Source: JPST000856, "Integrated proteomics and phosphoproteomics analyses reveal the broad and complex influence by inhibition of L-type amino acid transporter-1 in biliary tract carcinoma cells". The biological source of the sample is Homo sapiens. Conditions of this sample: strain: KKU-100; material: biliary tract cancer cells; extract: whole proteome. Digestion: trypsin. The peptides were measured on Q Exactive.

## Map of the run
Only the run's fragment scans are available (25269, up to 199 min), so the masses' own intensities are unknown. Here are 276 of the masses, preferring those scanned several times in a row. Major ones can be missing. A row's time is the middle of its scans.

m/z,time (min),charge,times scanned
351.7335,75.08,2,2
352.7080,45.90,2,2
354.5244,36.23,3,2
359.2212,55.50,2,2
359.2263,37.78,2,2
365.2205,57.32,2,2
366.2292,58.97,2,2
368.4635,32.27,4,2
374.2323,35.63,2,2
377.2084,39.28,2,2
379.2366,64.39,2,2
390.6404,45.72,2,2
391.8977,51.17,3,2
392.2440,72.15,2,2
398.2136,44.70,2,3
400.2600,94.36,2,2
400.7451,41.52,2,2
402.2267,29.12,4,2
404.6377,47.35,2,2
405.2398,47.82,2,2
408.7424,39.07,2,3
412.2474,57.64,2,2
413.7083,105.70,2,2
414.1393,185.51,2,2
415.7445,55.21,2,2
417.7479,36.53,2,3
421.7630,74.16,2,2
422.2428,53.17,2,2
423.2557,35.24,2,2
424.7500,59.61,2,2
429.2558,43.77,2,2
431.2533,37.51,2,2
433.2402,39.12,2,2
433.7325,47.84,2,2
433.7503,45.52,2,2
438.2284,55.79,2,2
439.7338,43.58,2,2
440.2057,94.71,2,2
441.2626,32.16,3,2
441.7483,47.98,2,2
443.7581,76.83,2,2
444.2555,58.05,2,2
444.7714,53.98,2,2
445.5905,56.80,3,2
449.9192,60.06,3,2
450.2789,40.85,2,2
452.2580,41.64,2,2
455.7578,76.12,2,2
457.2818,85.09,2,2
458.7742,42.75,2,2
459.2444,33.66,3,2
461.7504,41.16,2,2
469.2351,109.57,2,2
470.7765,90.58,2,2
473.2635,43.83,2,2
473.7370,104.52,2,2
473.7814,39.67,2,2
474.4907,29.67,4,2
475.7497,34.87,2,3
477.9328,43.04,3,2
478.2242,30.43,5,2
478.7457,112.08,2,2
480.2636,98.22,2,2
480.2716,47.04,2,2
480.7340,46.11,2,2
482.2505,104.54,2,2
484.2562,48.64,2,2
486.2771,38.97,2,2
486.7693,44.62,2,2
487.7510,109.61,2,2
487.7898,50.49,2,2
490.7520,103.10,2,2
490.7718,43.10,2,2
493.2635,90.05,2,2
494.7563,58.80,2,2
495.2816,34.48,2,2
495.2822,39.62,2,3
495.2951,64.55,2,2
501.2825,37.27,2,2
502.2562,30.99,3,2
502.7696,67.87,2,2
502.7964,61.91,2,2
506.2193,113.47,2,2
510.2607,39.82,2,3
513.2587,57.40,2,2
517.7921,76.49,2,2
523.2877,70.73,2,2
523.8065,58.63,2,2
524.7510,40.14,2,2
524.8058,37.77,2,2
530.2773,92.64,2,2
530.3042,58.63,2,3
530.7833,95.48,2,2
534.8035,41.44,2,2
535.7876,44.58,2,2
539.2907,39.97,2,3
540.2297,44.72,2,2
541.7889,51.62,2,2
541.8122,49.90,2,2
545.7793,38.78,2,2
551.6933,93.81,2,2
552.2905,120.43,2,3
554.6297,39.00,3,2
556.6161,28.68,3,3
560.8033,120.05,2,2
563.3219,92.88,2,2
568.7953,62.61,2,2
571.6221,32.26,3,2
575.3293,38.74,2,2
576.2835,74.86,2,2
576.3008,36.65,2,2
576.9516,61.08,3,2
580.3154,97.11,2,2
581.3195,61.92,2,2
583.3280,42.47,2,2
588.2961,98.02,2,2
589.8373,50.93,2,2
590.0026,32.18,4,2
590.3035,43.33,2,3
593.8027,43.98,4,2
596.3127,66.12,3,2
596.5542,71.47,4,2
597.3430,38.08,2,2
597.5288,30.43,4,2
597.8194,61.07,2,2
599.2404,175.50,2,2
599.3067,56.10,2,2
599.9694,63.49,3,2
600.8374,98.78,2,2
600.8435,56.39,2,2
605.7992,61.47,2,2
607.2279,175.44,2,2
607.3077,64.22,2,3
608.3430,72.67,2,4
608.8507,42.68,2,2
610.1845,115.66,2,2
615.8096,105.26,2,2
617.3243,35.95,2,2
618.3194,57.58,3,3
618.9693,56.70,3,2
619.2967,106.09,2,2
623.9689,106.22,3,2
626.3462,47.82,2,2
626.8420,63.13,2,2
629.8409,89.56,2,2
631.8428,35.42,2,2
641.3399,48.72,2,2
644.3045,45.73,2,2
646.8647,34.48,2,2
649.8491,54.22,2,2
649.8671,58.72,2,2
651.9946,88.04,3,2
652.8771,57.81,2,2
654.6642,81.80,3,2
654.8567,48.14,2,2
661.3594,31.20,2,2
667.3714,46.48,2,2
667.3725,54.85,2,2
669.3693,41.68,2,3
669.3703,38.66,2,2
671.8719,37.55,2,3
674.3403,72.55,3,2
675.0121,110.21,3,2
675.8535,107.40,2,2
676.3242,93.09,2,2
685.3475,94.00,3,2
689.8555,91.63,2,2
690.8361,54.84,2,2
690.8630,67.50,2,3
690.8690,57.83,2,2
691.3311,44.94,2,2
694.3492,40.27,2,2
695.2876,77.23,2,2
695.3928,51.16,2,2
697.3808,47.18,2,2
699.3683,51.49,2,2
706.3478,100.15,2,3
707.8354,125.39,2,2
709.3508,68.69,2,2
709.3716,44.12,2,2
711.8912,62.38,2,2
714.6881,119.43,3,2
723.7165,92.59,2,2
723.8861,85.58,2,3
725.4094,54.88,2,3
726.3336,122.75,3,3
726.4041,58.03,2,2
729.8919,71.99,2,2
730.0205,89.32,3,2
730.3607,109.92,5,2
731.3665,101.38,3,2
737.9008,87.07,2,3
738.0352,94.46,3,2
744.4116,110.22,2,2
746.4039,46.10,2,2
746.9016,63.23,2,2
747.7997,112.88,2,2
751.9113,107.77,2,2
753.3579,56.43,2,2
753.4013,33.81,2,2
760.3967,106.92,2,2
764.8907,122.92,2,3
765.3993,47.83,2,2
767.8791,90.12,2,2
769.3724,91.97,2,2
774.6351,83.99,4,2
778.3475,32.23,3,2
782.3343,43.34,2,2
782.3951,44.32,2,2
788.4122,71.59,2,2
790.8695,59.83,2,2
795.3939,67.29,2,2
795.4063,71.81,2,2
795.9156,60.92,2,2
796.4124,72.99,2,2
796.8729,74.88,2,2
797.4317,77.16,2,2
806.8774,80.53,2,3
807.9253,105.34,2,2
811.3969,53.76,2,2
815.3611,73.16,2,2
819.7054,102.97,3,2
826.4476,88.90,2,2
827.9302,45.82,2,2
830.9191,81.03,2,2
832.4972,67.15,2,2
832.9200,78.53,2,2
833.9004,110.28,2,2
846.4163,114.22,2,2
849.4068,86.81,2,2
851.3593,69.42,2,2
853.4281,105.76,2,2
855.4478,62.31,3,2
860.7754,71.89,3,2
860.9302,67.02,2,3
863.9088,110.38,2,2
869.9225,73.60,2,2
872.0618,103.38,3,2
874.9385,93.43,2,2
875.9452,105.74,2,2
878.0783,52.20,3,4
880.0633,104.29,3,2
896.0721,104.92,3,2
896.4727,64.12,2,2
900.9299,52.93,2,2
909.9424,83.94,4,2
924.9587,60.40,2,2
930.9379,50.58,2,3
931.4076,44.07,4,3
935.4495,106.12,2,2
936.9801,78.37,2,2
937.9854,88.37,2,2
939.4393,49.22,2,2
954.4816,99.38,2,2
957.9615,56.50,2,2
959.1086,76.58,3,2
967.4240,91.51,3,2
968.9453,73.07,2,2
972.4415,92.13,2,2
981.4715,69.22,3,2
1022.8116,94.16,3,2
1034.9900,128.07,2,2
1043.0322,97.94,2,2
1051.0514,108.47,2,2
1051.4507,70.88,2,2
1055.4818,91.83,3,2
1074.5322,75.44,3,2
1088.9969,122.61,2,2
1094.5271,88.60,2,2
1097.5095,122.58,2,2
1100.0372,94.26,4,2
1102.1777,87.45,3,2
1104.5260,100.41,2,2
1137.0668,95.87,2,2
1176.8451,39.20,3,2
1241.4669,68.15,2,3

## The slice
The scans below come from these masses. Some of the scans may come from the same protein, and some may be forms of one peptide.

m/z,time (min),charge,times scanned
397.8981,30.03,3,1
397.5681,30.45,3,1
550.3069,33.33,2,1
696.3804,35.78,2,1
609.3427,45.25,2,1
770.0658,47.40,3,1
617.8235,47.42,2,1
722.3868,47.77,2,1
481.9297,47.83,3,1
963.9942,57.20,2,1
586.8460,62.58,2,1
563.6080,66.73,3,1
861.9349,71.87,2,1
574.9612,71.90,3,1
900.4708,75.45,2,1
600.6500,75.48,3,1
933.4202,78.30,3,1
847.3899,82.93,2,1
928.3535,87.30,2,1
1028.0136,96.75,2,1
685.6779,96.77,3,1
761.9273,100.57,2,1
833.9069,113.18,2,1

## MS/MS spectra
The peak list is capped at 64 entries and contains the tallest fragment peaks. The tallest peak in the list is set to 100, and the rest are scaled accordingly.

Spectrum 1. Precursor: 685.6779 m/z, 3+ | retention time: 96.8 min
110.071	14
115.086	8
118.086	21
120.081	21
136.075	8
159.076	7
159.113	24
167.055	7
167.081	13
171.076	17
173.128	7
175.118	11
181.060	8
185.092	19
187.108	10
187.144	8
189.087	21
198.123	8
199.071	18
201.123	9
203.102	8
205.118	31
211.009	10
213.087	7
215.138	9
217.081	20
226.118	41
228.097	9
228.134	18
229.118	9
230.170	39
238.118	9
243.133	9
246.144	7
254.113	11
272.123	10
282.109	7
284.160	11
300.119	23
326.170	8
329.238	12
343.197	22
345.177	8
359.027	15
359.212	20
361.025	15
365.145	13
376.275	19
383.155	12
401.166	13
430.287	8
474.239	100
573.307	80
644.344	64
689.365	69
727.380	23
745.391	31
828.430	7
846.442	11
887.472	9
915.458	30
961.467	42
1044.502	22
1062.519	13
Shortlist:
  [TMT6plex]-EN[Deamidated]VATTDTLESTTVGTSV 99%
Protein: Lysine--tRNA ligase (KARS1, Q15046)
Annotated peaks: [(474.239, "b2+"), (573.307, "b3+"), (644.344, "b4+"), (961.467, "b7+"), (230.170, "tag ion"), (745.391, "b5+"), (205.118, "y2+"), (727.380, "b5-H2O+"), (1044.502, "b8-H2O+"), (118.086, "y1+"), (359.212, "b1+"), (1062.519, "b8+"), (846.442, "b6+"), (187.108, "y2-H2O+"), (345.177, "y4-H2O+"), (828.430, "b6-H2O+")]

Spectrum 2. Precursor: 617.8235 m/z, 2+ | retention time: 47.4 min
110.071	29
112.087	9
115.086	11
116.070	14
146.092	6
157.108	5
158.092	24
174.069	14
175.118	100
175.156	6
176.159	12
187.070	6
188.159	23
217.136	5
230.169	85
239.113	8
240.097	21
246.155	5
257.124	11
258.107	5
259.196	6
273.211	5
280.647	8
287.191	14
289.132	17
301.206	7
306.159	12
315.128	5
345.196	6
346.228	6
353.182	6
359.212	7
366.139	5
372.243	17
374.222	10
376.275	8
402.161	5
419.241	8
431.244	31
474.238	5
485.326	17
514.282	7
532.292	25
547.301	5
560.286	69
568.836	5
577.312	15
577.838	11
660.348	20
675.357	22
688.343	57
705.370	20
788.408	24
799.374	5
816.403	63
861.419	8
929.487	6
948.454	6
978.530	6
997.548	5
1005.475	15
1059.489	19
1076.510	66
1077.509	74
Shortlist:
  [TMT6plex]-GSGEQQIMR 99%
Protein: Sushi domain-containing protein 5 (SUSD5, O60279)
Annotated peaks: [(175.118, "y1+"), (230.169, "tag ion"), (560.286, "b4+"), (816.403, "b6+"), (688.343, "b5+"), (431.244, "b3+"), (532.292, "a4+"), (158.092, "y1-NH3+"), (788.408, "a6+"), (675.357, "y5+"), (240.097, "internal-EQ-H2O"), (660.348, "a5+"), (289.132, "y2-NH3+"), (287.191, "b1+"), (306.159, "y2+"), (257.124, "internal-QQ"), (374.222, "b2+"), (112.087, "R-NH3 immonium"), (419.241, "y3+"), (861.419, "y7+"), (929.487, "b7+"), (948.454, "y8+"), (346.228, "a2+"), (187.070, "internal-GE"), (259.196, "a1+"), (799.374, "b6-NH3+"), (402.161, "internal-SGEQ"), (315.128, "internal-GEQ"), (547.301, "y4+"), (258.107, "internal-EQ"), (157.108, "y1-H2O+")]

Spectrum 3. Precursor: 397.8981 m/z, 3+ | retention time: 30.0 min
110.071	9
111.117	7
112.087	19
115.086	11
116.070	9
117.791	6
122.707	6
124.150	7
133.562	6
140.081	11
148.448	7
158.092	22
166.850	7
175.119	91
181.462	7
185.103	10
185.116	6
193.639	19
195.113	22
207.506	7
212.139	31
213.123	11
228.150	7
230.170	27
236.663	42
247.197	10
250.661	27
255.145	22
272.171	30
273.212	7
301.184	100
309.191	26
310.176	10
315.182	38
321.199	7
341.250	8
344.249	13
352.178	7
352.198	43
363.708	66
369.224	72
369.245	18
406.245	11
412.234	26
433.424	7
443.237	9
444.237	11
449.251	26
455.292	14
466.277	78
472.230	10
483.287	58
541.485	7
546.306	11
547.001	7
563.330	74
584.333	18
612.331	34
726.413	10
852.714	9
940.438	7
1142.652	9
Shortlist:
  [TMT6plex]-RNEPPPPR 99%
Protein: SAFB-like transcription modulator (SLTM, Q9NWH9)
Annotated peaks: [(175.119, "y1+"), (466.277, "y4+"), (563.330, "y5+"), (369.224, "y3+"), (363.708, "b4++"), (483.287, "b2-NH3+"), (352.198, "y3-NH3+"), (315.182, "b3++"), (612.331, "b3-NH3+"), (272.171, "y2+"), (250.661, "b2++"), (230.170, "tag ion"), (449.251, "y4-NH3+"), (412.234, "b5++"), (158.092, "y1-NH3+"), (255.145, "y2-NH3+"), (195.113, "internal-PP"), (193.639, "b1++"), (112.087, "R-NH3 immonium"), (546.306, "y5-NH3+"), (726.413, "b4+"), (185.116, "y3++")]

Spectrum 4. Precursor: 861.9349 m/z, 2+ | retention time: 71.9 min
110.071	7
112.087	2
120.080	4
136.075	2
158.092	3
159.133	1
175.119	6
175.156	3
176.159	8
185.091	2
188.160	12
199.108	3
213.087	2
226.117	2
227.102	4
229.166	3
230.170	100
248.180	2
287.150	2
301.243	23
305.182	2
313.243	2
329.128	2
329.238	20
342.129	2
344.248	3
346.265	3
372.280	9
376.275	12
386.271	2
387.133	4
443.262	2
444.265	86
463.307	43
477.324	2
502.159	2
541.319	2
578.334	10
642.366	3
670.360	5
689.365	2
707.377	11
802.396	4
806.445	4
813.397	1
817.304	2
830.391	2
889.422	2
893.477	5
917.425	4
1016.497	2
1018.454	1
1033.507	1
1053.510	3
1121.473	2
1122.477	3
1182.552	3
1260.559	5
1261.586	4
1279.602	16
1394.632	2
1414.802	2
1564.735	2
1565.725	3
Shortlist:
  [TMT6plex]-VDPEC[Carbamidomethyl]SVEDSK[TMT6plex] 99%
Protein: Protein AHNAK2 (AHNAK2, Q8IVF2)
Annotated peaks: [(230.170, "tag ion"), (444.265, "b2+"), (463.307, "y2+"), (301.243, "a1+"), (329.238, "b1+"), (1279.602, "y9+"), (376.275, "y1+"), (707.377, "y4+"), (578.334, "y3+"), (893.477, "y6+"), (1260.559, "b9+"), (670.360, "b4+"), (227.102, "internal-PE"), (917.425, "b6+"), (806.445, "y5+"), (802.396, "a5+"), (1261.586, "y9-H2O+"), (387.133, "internal-PEC[Carbamidomethyl]"), (642.366, "a4+"), (1182.552, "y8+"), (1053.510, "y7+"), (199.108, "internal-PE-CO"), (502.159, "internal-DPEC[Carbamidomethyl]"), (830.391, "b5+"), (1016.497, "b7+"), (342.129, "internal-DPE"), (1394.632, "y10+"), (689.365, "y4-H2O+"), (213.087, "internal-DP"), (541.319, "b3+"), (889.422, "a6+"), (185.091, "internal-DP-CO")]

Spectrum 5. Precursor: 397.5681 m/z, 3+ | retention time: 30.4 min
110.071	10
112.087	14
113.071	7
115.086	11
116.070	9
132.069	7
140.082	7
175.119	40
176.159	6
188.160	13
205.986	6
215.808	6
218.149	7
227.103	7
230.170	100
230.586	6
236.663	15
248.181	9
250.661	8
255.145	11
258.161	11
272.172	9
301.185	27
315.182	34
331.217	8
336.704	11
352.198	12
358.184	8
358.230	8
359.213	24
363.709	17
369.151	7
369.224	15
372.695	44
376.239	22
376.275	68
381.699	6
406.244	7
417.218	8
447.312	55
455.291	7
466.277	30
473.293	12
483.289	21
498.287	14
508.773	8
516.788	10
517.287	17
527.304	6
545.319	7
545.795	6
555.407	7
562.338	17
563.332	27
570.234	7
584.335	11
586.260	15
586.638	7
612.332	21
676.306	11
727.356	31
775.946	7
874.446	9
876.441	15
Shortlist: unidentified

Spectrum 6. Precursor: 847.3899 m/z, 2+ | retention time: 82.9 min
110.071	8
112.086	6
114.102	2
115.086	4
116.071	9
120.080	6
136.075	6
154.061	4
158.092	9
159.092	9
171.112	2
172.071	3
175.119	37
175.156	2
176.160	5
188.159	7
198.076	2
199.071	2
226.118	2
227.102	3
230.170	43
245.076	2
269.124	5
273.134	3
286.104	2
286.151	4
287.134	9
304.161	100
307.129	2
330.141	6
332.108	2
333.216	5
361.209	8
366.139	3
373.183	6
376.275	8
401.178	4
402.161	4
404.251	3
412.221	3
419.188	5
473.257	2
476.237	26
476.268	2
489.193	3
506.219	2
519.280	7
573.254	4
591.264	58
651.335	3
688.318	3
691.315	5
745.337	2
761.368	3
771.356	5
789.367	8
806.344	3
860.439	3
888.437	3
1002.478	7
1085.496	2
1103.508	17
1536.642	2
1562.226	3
Shortlist:
  [TMT6plex]-MDDPTVNWSN[Deamidated]ER 99%
Protein: Eukaryotic peptide chain release factor GTP-binding subunit ERF3A (GSPT1, P15170)
Annotated peaks: [(304.161, "y2+"), (591.264, "b3+"), (230.170, "tag ion"), (175.119, "y1+"), (476.237, "b2+"), (1103.508, "y9+"), (159.092, "W immonium"), (158.092, "y1-NH3+"), (287.134, "y2-NH3+"), (789.367, "b5+"), (361.209, "b1+"), (1002.478, "b7+"), (112.086, "R-NH3 immonium"), (333.216, "a1+"), (419.188, "y3+"), (771.356, "b5-H2O+"), (286.151, "y2-H2O+"), (573.254, "b3-H2O+"), (402.161, "y3-NH3+"), (401.178, "y3-H2O+"), (688.318, "b4+"), (860.439, "a6+"), (412.221, "internal-PTVN"), (806.344, "y6+"), (761.368, "a5+"), (489.193, "y4-NH3+"), (888.437, "b6+"), (332.108, "internal-SN[Deamidated]E"), (245.076, "internal-N[Deamidated]E"), (506.219, "y4+"), (1085.496, "y9-H2O+")]

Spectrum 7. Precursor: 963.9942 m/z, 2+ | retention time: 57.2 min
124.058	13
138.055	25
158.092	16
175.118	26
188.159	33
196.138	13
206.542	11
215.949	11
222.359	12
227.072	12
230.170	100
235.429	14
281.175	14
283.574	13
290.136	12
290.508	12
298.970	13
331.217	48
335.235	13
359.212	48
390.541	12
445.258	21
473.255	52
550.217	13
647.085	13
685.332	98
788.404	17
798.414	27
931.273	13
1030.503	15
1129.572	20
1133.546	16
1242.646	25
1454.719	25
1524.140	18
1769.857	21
Shortlist:
  [TMT6plex]-ENPDIVNQSQQAQAR 99%
Protein: E3 ubiquitin-protein ligase ARIH2 (ARIH2, O95376)
Annotated peaks: [(230.170, "tag ion"), (685.332, "b4+"), (473.255, "b2+"), (359.212, "b1+"), (331.217, "a1+"), (798.414, "b5+"), (175.118, "y1+"), (1242.646, "y11+"), (1454.719, "y13+"), (445.258, "y4+"), (1129.572, "y10+"), (788.404, "y7+"), (158.092, "y1-NH3+"), (1030.503, "y9+")]

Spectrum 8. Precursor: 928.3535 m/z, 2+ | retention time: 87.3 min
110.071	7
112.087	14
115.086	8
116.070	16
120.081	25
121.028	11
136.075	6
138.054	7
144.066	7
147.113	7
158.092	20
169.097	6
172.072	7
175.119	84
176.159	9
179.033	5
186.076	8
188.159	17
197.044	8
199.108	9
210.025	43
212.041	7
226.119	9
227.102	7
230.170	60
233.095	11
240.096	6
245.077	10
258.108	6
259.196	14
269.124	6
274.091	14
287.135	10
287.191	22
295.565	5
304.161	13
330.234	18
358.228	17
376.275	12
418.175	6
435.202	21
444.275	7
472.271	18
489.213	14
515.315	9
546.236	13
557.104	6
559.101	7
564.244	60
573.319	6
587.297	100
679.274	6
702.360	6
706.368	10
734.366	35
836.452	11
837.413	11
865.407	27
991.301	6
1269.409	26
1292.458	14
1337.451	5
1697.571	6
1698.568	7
Shortlist: none found

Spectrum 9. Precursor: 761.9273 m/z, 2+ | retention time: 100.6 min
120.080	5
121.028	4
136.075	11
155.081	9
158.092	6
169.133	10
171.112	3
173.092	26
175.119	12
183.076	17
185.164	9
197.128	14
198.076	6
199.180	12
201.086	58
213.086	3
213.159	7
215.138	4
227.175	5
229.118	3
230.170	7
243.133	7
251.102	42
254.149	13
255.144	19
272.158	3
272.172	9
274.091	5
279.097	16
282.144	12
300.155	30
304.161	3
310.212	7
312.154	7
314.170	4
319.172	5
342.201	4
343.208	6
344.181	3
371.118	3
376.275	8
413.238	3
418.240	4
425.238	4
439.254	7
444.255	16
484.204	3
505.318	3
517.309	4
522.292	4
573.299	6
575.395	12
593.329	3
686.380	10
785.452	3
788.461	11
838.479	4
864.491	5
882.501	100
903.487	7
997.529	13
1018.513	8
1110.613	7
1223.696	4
Shortlist: no confident match

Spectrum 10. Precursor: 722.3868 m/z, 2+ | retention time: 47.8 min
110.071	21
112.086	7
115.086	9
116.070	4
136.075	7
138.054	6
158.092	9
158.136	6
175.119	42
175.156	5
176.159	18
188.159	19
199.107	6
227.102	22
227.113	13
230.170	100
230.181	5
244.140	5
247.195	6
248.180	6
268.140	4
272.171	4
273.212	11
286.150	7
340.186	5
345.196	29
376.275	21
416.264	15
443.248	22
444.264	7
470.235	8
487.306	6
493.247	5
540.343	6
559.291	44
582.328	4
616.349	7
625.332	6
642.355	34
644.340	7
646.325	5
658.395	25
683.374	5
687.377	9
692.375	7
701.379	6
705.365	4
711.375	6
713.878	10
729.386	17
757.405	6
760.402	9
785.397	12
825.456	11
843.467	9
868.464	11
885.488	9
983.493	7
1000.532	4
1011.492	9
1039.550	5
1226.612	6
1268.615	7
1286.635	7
Shortlist:
  [TMT6plex]-DVDSRPEIQR 90%
Protein: CKLF-like MARVEL transmembrane domain-containing protein 4 (CMTM4, Q8IZR5)
Annotated peaks: [(230.170, "tag ion"), (559.291, "b3+"), (175.119, "y1+"), (642.355, "y5+"), (345.196, "b1+"), (443.248, "y7++"), (416.264, "y3+"), (785.397, "b5-NH3+"), (868.464, "y7-NH3+"), (713.878, "p-NH3++"), (158.092, "y1-NH3+"), (1011.492, "b7-NH3+"), (885.488, "y7+"), (470.235, "internal-SRPE"), (286.150, "y2-NH3+"), (112.086, "R-NH3 immonium"), (444.264, "b2+"), (983.493, "y8-NH3+"), (625.332, "y5-NH3+"), (340.186, "internal-PEI"), (646.325, "b4+")]

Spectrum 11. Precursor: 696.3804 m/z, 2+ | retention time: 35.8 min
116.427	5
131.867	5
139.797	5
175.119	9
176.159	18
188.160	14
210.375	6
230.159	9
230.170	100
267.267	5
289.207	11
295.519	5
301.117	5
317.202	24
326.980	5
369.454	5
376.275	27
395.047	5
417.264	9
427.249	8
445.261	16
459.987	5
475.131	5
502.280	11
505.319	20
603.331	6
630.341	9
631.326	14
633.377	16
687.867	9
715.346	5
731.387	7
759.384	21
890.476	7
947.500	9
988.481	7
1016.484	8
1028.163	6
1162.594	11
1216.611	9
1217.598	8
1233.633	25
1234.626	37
Shortlist:
  [TMT6plex]-SQGQ[Deamidated]QQEK[TMT6plex] 50%
  [TMT6plex]-SQGQQ[Deamidated]QEK[TMT6plex] 45%
Protein: Arf-GAP domain and FG repeat-containing protein 1 (AGFG1, P52594)
Annotated peaks for the first candidate: [(230.170, "tag ion"), (376.275, "y1+"), (317.202, "b1+"), (759.384, "b5+"), (505.319, "y2+"), (445.261, "b2+"), (633.377, "y3+"), (631.326, "b4+"), (289.207, "a1+"), (502.280, "b3+"), (687.867, "p-NH3++"), (417.264, "a2+"), (947.500, "y6+"), (427.249, "b2-H2O+"), (1016.484, "b7+"), (890.476, "y5+"), (731.387, "a5+"), (603.331, "a4+")]

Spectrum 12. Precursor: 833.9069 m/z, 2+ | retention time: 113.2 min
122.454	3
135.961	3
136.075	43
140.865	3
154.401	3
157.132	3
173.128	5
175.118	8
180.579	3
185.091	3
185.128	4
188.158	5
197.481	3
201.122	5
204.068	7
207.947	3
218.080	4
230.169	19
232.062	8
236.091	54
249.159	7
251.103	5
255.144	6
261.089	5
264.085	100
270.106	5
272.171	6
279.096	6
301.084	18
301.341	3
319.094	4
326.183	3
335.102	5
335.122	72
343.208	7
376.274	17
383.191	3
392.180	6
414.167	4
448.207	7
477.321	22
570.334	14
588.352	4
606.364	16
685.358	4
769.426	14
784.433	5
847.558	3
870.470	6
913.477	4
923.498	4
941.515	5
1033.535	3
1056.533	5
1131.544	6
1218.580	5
Shortlist:
  [TMT6plex]-LPS[Phospho]M[Oxidation]EVDVQAPR 90%
Protein: Protein AHNAK2 (AHNAK2, Q8IVF2)
Annotated peaks: [(230.169, "tag ion"), (570.334, "y5+"), (175.118, "y1+"), (343.208, "y3+"), (255.144, "y2-NH3+"), (272.171, "y2+"), (784.433, "y7+"), (685.358, "y6+"), (913.477, "y8+"), (326.183, "y3-NH3+")]

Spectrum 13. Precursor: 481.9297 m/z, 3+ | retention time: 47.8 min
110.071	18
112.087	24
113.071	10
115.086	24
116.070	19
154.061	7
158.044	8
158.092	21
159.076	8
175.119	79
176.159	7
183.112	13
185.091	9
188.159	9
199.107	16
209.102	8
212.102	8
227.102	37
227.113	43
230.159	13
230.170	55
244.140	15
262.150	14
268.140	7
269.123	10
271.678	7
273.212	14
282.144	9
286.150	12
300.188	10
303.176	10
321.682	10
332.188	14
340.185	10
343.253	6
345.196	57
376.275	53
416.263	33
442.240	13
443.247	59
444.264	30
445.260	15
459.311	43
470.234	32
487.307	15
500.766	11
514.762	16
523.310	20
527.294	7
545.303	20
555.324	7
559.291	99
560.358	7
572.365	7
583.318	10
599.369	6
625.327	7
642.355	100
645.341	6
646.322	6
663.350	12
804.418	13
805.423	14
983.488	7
The same neutral mass as scan 10, at another charge and at about the same time. The peaks in common include scan 10's b1+, b2+, b3+, b4+, y1+, y3+, y5+ and y7++.
Shortlist:
  [TMT6plex]-DVDSRPEIQR 99%
Protein: CKLF-like MARVEL transmembrane domain-containing protein 4 (CMTM4, Q8IZR5)
Annotated peaks: [(642.355, "y5+"), (559.291, "b3+"), (175.119, "y1+"), (443.247, "y7++"), (345.196, "b1+"), (230.170, "tag ion"), (227.102, "internal-PE"), (416.263, "y3+"), (470.234, "internal-SRPE"), (444.264, "b2+"), (112.087, "R-NH3 immonium"), (158.092, "y1-NH3+"), (545.303, "y4+"), (514.762, "b7++"), (199.107, "internal-PE-CO"), (244.140, "internal-SR"), (286.150, "y2-NH3+"), (500.766, "y8++"), (321.682, "y5++"), (303.176, "y2+"), (340.185, "internal-PEI"), (527.294, "y4-H2O+"), (983.488, "y8-NH3+"), (625.327, "y5-NH3+"), (646.322, "b4+")]

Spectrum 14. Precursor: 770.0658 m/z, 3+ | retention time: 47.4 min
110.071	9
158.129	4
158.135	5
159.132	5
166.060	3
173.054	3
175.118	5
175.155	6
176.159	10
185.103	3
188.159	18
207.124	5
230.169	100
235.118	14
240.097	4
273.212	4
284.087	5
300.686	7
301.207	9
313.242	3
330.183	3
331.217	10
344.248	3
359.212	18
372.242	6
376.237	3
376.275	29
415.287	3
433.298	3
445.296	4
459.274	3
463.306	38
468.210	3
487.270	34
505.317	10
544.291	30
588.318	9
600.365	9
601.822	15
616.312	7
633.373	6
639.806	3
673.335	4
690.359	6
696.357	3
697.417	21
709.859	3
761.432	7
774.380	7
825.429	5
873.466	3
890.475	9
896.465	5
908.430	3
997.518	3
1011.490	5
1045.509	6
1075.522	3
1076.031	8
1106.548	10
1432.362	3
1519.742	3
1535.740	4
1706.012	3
Shortlist:
  [TMT6plex]-EQEGK[TMT6plex]GDSEEQQEK[TMT6plex] 99%
Protein: AT-rich interactive domain-containing protein 1B (ARID1B, Q8NFD5)
Annotated peaks: [(230.169, "tag ion"), (487.270, "b2+"), (376.275, "y1+"), (359.212, "b1+"), (601.822, "b7++"), (331.217, "a1+"), (505.317, "y2+"), (1106.548, "y7+"), (588.318, "a3+"), (890.475, "y5+"), (761.432, "y4+"), (774.380, "b10++"), (616.312, "b3+"), (633.373, "y3+"), (673.335, "b4+"), (709.859, "b9++"), (639.806, "y9++"), (459.274, "a2+")]

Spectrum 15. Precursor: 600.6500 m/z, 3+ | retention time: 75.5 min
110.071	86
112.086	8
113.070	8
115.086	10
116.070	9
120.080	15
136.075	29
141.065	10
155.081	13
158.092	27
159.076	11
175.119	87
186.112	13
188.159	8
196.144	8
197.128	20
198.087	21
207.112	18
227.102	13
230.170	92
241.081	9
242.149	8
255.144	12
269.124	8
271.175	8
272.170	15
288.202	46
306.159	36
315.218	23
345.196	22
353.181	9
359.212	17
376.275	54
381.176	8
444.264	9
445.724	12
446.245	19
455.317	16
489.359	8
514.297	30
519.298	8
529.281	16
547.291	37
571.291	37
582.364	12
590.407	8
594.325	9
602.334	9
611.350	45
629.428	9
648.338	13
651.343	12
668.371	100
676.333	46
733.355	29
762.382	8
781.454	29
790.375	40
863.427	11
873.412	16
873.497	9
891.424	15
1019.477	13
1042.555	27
Shortlist:
  [TMT6plex]-DTTEGGTQIGPPEIR 99%
Protein: Protein AHNAK2 (AHNAK2, Q8IVF2)
Annotated peaks: [(668.371, "y6+"), (230.170, "tag ion"), (175.119, "y1+"), (676.333, "b4+"), (288.202, "y2+"), (611.350, "y5+"), (790.375, "b6+"), (547.291, "b3+"), (514.297, "y4+"), (733.355, "b5+"), (781.454, "y7+"), (158.092, "y1-NH3+"), (345.196, "b1+"), (446.245, "b2+"), (873.412, "b7-H2O+"), (529.281, "b3-H2O+"), (891.424, "b7+"), (155.081, "internal-GP"), (1019.477, "b8+"), (648.338, "a4+"), (227.102, "internal-PE"), (651.343, "y6-NH3+"), (863.427, "a7+"), (159.076, "internal-GT"), (141.065, "internal-GT-H2O"), (594.325, "y5-NH3+"), (381.176, "internal-GPPE"), (762.382, "a6+"), (112.086, "R-NH3 immonium"), (271.175, "y2-NH3+"), (242.149, "internal-QI"), (519.298, "a3+")]

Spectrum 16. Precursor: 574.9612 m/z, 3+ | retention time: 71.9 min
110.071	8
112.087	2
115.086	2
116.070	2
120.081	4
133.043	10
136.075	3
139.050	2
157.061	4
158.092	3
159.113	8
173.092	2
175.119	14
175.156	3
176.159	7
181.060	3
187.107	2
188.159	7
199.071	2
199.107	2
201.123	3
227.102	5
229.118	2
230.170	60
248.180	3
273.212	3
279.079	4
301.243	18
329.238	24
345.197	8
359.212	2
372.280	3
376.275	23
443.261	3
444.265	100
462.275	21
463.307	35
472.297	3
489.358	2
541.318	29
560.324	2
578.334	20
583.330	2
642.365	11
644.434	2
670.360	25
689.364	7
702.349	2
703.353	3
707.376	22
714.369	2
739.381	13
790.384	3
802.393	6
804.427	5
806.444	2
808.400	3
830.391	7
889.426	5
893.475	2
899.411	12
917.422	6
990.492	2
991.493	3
Same neutral mass as scan 4, at another charge and at about the same time. Shared peaks include scan 4's b5+, b6+, y1+, y2+, y3+, y4+, y5+ and y6+.
Shortlist:
  [TMT6plex]-VDPEC[Carbamidomethyl]SVEDSK[TMT6plex] 99%
Protein: Protein AHNAK2 (AHNAK2, Q8IVF2)
Annotated peaks: [(444.265, "b2+"), (230.170, "tag ion"), (463.307, "y2+"), (541.318, "b3+"), (670.360, "b4+"), (329.238, "b1+"), (376.275, "y1+"), (707.376, "y4+"), (578.334, "y3+"), (301.243, "a1+"), (899.411, "b6-H2O+"), (642.365, "a4+"), (133.043, "C(cam) immonium"), (159.113, "internal-SV-CO"), (689.364, "y4-H2O+"), (830.391, "b5+"), (917.422, "b6+"), (802.393, "a5+"), (227.102, "internal-PE"), (889.426, "a6+"), (201.123, "internal-VE-CO"), (806.444, "y5+"), (560.324, "y3-H2O+"), (199.107, "internal-PE-CO"), (187.107, "internal-SV"), (893.475, "y6+"), (229.118, "internal-VE")]

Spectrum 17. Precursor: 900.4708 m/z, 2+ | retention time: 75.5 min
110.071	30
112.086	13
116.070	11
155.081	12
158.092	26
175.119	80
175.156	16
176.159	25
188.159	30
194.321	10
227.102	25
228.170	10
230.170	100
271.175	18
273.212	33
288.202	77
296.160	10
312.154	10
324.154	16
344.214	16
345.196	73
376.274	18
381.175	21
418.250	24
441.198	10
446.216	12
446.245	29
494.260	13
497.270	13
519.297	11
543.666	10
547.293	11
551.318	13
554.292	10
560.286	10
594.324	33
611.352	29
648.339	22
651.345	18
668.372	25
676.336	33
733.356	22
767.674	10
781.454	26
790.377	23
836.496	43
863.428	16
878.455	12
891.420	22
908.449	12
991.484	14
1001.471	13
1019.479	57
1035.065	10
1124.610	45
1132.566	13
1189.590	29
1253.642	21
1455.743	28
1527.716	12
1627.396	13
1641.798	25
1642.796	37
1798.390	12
The same neutral mass as scan 15, in a different charge state and at about the same time. Recurring here: that scan's b6+, b7+, b8+, y1+, y2+, y5+, y6+ and y7+.
Shortlist:
  [TMT6plex]-DTTEGGTQIGPPEIR 99%
Protein: Protein AHNAK2 (AHNAK2, Q8IVF2)
Annotated peaks: [(230.170, "tag ion"), (175.119, "y1+"), (288.202, "y2+"), (345.196, "b1+"), (1019.479, "b8+"), (1124.610, "y11+"), (594.324, "y5-NH3+"), (676.336, "b4+"), (1189.590, "b10+"), (611.352, "y5+"), (446.245, "b2+"), (1455.743, "y14+"), (158.092, "y1-NH3+"), (781.454, "y7+"), (227.102, "internal-PE"), (668.372, "y6+"), (418.250, "a2+"), (790.377, "b6+"), (733.356, "b5+"), (891.420, "b7+"), (648.339, "a4+"), (1253.642, "y12+"), (381.175, "internal-GPPE"), (651.345, "y6-NH3+"), (271.175, "y2-NH3+"), (863.428, "a7+"), (324.154, "internal-PPE"), (991.484, "a8+"), (1132.566, "b9+"), (112.086, "R-NH3 immonium"), (1001.471, "b8-H2O+"), (497.270, "y4-NH3+"), (155.081, "internal-GP"), (547.293, "b3+"), (519.297, "a3+"), (554.292, "y11-NH3++")]

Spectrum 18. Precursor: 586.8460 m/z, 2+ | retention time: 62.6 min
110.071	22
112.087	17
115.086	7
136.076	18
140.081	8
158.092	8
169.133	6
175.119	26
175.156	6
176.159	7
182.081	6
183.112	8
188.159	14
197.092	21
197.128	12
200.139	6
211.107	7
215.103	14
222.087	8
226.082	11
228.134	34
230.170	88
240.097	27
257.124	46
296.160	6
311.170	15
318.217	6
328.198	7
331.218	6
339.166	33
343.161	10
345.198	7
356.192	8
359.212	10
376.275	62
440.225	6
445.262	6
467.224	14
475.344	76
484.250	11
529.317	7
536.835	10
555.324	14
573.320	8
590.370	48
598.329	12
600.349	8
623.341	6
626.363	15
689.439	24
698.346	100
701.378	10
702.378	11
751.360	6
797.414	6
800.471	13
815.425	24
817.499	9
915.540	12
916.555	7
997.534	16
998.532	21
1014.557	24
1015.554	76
Shortlist:
  VQAGQVDVK[TMT6plex] 99%
Protein: Protein AHNAK2 (AHNAK2, Q8IVF2)
Annotated peaks: [(698.346, "b7+"), (230.170, "tag ion"), (475.344, "y2+"), (376.275, "y1+"), (590.370, "y3+"), (257.124, "internal-QAG"), (228.134, "b2+"), (339.166, "b4-NH3+"), (689.439, "y4+"), (467.224, "b5-NH3+"), (800.471, "y5-NH3+"), (484.250, "b5+"), (343.161, "internal-QVD"), (817.499, "y5+"), (356.192, "b4+"), (211.107, "b2-NH3+"), (328.198, "a4+"), (797.414, "b8+"), (200.139, "a2+")]

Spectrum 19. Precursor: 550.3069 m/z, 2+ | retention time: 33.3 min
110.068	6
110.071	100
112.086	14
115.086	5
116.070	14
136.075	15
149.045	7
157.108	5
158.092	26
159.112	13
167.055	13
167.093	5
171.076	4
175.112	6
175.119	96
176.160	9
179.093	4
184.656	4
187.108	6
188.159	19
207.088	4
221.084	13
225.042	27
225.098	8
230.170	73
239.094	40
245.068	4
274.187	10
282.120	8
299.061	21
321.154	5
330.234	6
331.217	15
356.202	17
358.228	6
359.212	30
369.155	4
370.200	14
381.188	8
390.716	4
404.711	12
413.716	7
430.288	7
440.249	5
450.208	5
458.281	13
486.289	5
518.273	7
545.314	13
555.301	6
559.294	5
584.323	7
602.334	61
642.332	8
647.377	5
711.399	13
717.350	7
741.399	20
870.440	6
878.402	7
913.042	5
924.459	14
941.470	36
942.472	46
Shortlist:
  [TMT6plex]-EVSGHSVR 99%
Protein: SAFB-like transcription modulator (SLTM, Q9NWH9)
Annotated peaks: [(110.071, "H immonium"), (175.119, "y1+"), (230.170, "tag ion"), (602.334, "b4+"), (359.212, "b1+"), (158.092, "y1-NH3+"), (741.399, "y7+"), (331.217, "a1+"), (370.200, "b5++"), (112.086, "R-NH3 immonium"), (545.314, "b3+"), (458.281, "b2+"), (159.112, "internal-VS-CO"), (404.711, "b6-H2O++"), (274.187, "y2+"), (282.120, "internal-SGH"), (225.098, "internal-HS"), (642.332, "y6+"), (381.188, "internal-VSGH"), (584.323, "b4-H2O+"), (413.716, "b6++"), (430.288, "a2+"), (187.108, "internal-VS"), (555.301, "y5+"), (157.108, "y1-H2O+"), (207.088, "internal-HS-H2O")]

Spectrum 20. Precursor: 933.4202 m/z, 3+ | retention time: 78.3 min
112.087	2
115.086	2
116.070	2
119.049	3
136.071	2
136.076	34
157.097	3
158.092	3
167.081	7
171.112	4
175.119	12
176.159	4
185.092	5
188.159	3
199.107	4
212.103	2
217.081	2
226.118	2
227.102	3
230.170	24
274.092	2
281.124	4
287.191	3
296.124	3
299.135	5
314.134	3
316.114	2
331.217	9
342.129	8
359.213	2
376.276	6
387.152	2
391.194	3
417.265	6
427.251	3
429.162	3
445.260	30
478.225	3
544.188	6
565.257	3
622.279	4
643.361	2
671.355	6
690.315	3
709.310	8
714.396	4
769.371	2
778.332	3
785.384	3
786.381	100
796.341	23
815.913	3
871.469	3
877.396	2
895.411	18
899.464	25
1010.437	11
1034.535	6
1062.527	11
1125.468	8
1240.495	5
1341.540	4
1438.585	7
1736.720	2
Shortlist:
  [TMT6plex]-TNPEDIYPSNPTDDDVSSGSSSER 99%
Protein: CD44 antigen (CD44, P16070)
Annotated peaks: [(786.381, "b5+"), (136.076, "Y immonium"), (445.260, "b2+"), (899.464, "b6+"), (230.170, "tag ion"), (796.341, "y8+"), (895.411, "y9+"), (175.119, "y1+"), (1010.437, "y10+"), (1062.527, "b7+"), (331.217, "b1+"), (709.310, "y7+"), (342.129, "internal-PED"), (1125.468, "y11+"), (167.081, "internal-PS-H2O"), (1438.585, "y14+"), (417.265, "a2+"), (671.355, "b4+"), (544.188, "internal-PTDDD"), (1034.535, "a7+"), (299.135, "internal-PSN"), (1240.495, "y12+"), (185.092, "internal-PS"), (281.124, "internal-PSN-H2O"), (622.279, "y6+"), (171.112, "internal-PT-CO"), (199.107, "internal-PT"), (1341.540, "y13+"), (314.134, "internal-PTD"), (427.251, "b2-H2O+"), (296.124, "internal-PTD-H2O"), (565.257, "y5+"), (429.162, "internal-PTDD"), (778.332, "y8-H2O+"), (391.194, "y3+"), (157.097, "internal-PS-CO"), (227.102, "internal-PE"), (158.092, "y1-NH3+"), (871.469, "a6+"), (478.225, "y4+"), (877.396, "y9-H2O+"), (643.361, "a4+"), (217.081, "internal-TD"), (212.103, "internal-NP"), (112.087, "R-NH3 immonium"), (1736.720, "y17+")]

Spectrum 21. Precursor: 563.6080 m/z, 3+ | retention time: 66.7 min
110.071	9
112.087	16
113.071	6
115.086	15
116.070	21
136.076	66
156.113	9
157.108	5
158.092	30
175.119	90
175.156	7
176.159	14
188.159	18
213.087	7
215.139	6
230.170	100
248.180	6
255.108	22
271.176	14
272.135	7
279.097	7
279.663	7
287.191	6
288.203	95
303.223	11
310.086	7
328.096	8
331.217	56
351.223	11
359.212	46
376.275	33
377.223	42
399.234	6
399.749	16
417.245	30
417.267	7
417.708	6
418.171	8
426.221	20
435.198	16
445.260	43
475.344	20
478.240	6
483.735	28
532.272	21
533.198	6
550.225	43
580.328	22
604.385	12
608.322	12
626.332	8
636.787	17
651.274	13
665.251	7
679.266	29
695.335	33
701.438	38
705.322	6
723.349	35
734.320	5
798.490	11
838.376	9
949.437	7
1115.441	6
Shortlist: none found

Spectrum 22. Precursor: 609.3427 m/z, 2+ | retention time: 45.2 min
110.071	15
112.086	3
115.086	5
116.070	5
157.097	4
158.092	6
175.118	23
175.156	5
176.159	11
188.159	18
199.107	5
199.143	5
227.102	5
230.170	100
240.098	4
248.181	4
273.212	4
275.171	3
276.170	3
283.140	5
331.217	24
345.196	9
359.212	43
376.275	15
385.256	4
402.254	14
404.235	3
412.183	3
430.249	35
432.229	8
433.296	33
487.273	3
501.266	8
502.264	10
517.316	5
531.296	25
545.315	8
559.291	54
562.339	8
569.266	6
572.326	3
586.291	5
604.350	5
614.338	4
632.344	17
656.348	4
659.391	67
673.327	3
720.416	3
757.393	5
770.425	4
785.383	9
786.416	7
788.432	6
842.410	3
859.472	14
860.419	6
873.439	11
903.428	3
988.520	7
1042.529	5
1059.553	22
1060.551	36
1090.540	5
Shortlist:
  [TMT6plex]-EAEPEGK[TMT6plex] 99%
Protein: MICAL-like protein 1 (MICALL1, Q8N3F8)
Annotated peaks: [(230.170, "tag ion"), (659.391, "y4+"), (559.291, "b3+"), (359.212, "b1+"), (430.249, "b2+"), (433.296, "y2+"), (531.296, "a3+"), (331.217, "a1+"), (376.275, "y1+"), (859.472, "y6+"), (402.254, "a2+"), (785.383, "b5+"), (562.339, "y3+"), (545.315, "y3-NH3+"), (788.432, "y5+"), (227.102, "internal-EP"), (757.393, "a5+"), (199.107, "internal-EP-CO"), (770.425, "y5-H2O+"), (656.348, "b4+"), (842.410, "b6+")]

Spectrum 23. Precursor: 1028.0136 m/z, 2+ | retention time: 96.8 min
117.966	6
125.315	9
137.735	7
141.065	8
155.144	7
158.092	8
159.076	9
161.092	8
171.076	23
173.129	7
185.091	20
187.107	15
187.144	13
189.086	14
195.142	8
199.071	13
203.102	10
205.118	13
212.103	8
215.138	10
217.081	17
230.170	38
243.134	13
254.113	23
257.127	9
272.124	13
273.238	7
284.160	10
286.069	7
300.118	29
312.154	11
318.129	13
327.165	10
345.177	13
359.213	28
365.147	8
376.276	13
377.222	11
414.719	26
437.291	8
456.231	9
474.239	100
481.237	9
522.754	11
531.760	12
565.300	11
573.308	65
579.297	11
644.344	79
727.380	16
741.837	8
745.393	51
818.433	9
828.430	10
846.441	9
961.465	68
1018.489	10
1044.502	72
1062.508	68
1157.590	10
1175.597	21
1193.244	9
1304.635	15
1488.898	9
Same neutral mass as scan 1, at another charge and at about the same time. Recurring here: that scan's b2+, b3+, b4+, b5+, b6+, b7+, b8+ and y2+.
Shortlist:
  [TMT6plex]-EN[Deamidated]VATTDTLESTTVGTSV 99%
Protein: Lysine--tRNA ligase (KARS1, Q15046)
Annotated peaks: [(474.239, "b2+"), (644.344, "b4+"), (1044.502, "b8-H2O+"), (961.465, "b7+"), (1062.508, "b8+"), (573.308, "b3+"), (745.393, "b5+"), (230.170, "tag ion"), (300.118, "internal-TTD-H2O"), (359.213, "b1+"), (171.076, "internal-ST-H2O"), (1175.597, "b9+"), (185.091, "internal-TT-H2O"), (217.081, "internal-TD"), (727.380, "b5-H2O+"), (1304.635, "b10+"), (187.107, "y2-H2O+"), (189.086, "internal-ST"), (243.134, "internal-LE"), (199.071, "internal-TD-H2O"), (187.144, "internal-TL-CO"), (318.129, "internal-TTD"), (345.177, "y4-H2O+"), (205.118, "y2+"), (1157.590, "b9-H2O+"), (203.102, "internal-TT"), (215.138, "internal-TL"), (828.430, "b6-H2O+"), (159.076, "internal-GT"), (456.231, "b2-H2O+"), (846.441, "b6+"), (161.092, "internal-ST-CO"), (141.065, "internal-GT-H2O")]

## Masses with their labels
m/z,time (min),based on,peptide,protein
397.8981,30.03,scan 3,[TMT6plex]-RNEPPPPR,SLTM
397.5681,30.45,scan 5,no label,-
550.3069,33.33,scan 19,[TMT6plex]-EVSGHSVR,SLTM
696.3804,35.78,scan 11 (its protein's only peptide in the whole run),[TMT6plex]-SQGQ[Deamidated]QQEK[TMT6plex] (site uncertain),AGFG1 (rests on one peptide)
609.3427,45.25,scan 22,[TMT6plex]-EAEPEGK[TMT6plex],MICALL1
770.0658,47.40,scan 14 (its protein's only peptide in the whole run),[TMT6plex]-EQEGK[TMT6plex]GDSEEQQEK[TMT6plex],ARID1B (rests on one peptide)
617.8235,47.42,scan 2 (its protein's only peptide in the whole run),[TMT6plex]-GSGEQQIMR,SUSD5 (rests on one peptide)
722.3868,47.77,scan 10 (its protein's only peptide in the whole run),[TMT6plex]-DVDSRPEIQR,CMTM4 (rests on one peptide)
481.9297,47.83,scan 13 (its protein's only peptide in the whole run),[TMT6plex]-DVDSRPEIQR,CMTM4 (rests on one peptide)
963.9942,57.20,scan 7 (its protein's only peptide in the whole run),[TMT6plex]-ENPDIVNQSQQAQAR,ARIH2 (rests on one peptide)
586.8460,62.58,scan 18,VQAGQVDVK[TMT6plex],AHNAK2
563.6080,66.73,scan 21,no label,-
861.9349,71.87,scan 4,[TMT6plex]-VDPEC[Carbamidomethyl]SVEDSK[TMT6plex],AHNAK2
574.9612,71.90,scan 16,[TMT6plex]-VDPEC[Carbamidomethyl]SVEDSK[TMT6plex],AHNAK2
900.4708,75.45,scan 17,[TMT6plex]-DTTEGGTQIGPPEIR,AHNAK2
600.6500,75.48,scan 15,[TMT6plex]-DTTEGGTQIGPPEIR,AHNAK2
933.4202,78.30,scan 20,[TMT6plex]-TNPEDIYPSNPTDDDVSSGSSSER,CD44
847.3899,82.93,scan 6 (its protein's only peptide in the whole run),[TMT6plex]-MDDPTVNWSN[Deamidated]ER,GSPT1 (rests on one peptide)
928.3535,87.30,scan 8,no label,-
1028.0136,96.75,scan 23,[TMT6plex]-EN[Deamidated]VATTDTLESTTVGTSV,KARS1
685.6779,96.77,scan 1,[TMT6plex]-EN[Deamidated]VATTDTLESTTVGTSV,KARS1
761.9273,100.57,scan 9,no label,-
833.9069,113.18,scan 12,[TMT6plex]-LPS[Phospho]M[Oxidation]EVDVQAPR,AHNAK2

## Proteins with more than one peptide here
- Scans 3 and 19: 2 peptides of SAFB-like transcription modulator (SLTM, Q9NWH9). These scans cover residues 828-835 and 907-914 of its 1034 residues.
- Scans 4, 12, 15, 16, 17 and 18: 4 peptides of Protein AHNAK2 (AHNAK2, Q8IVF2). These scans cover residues 469-483, 892-900, 2116-2127 and 4975-4985 of its 5795 residues.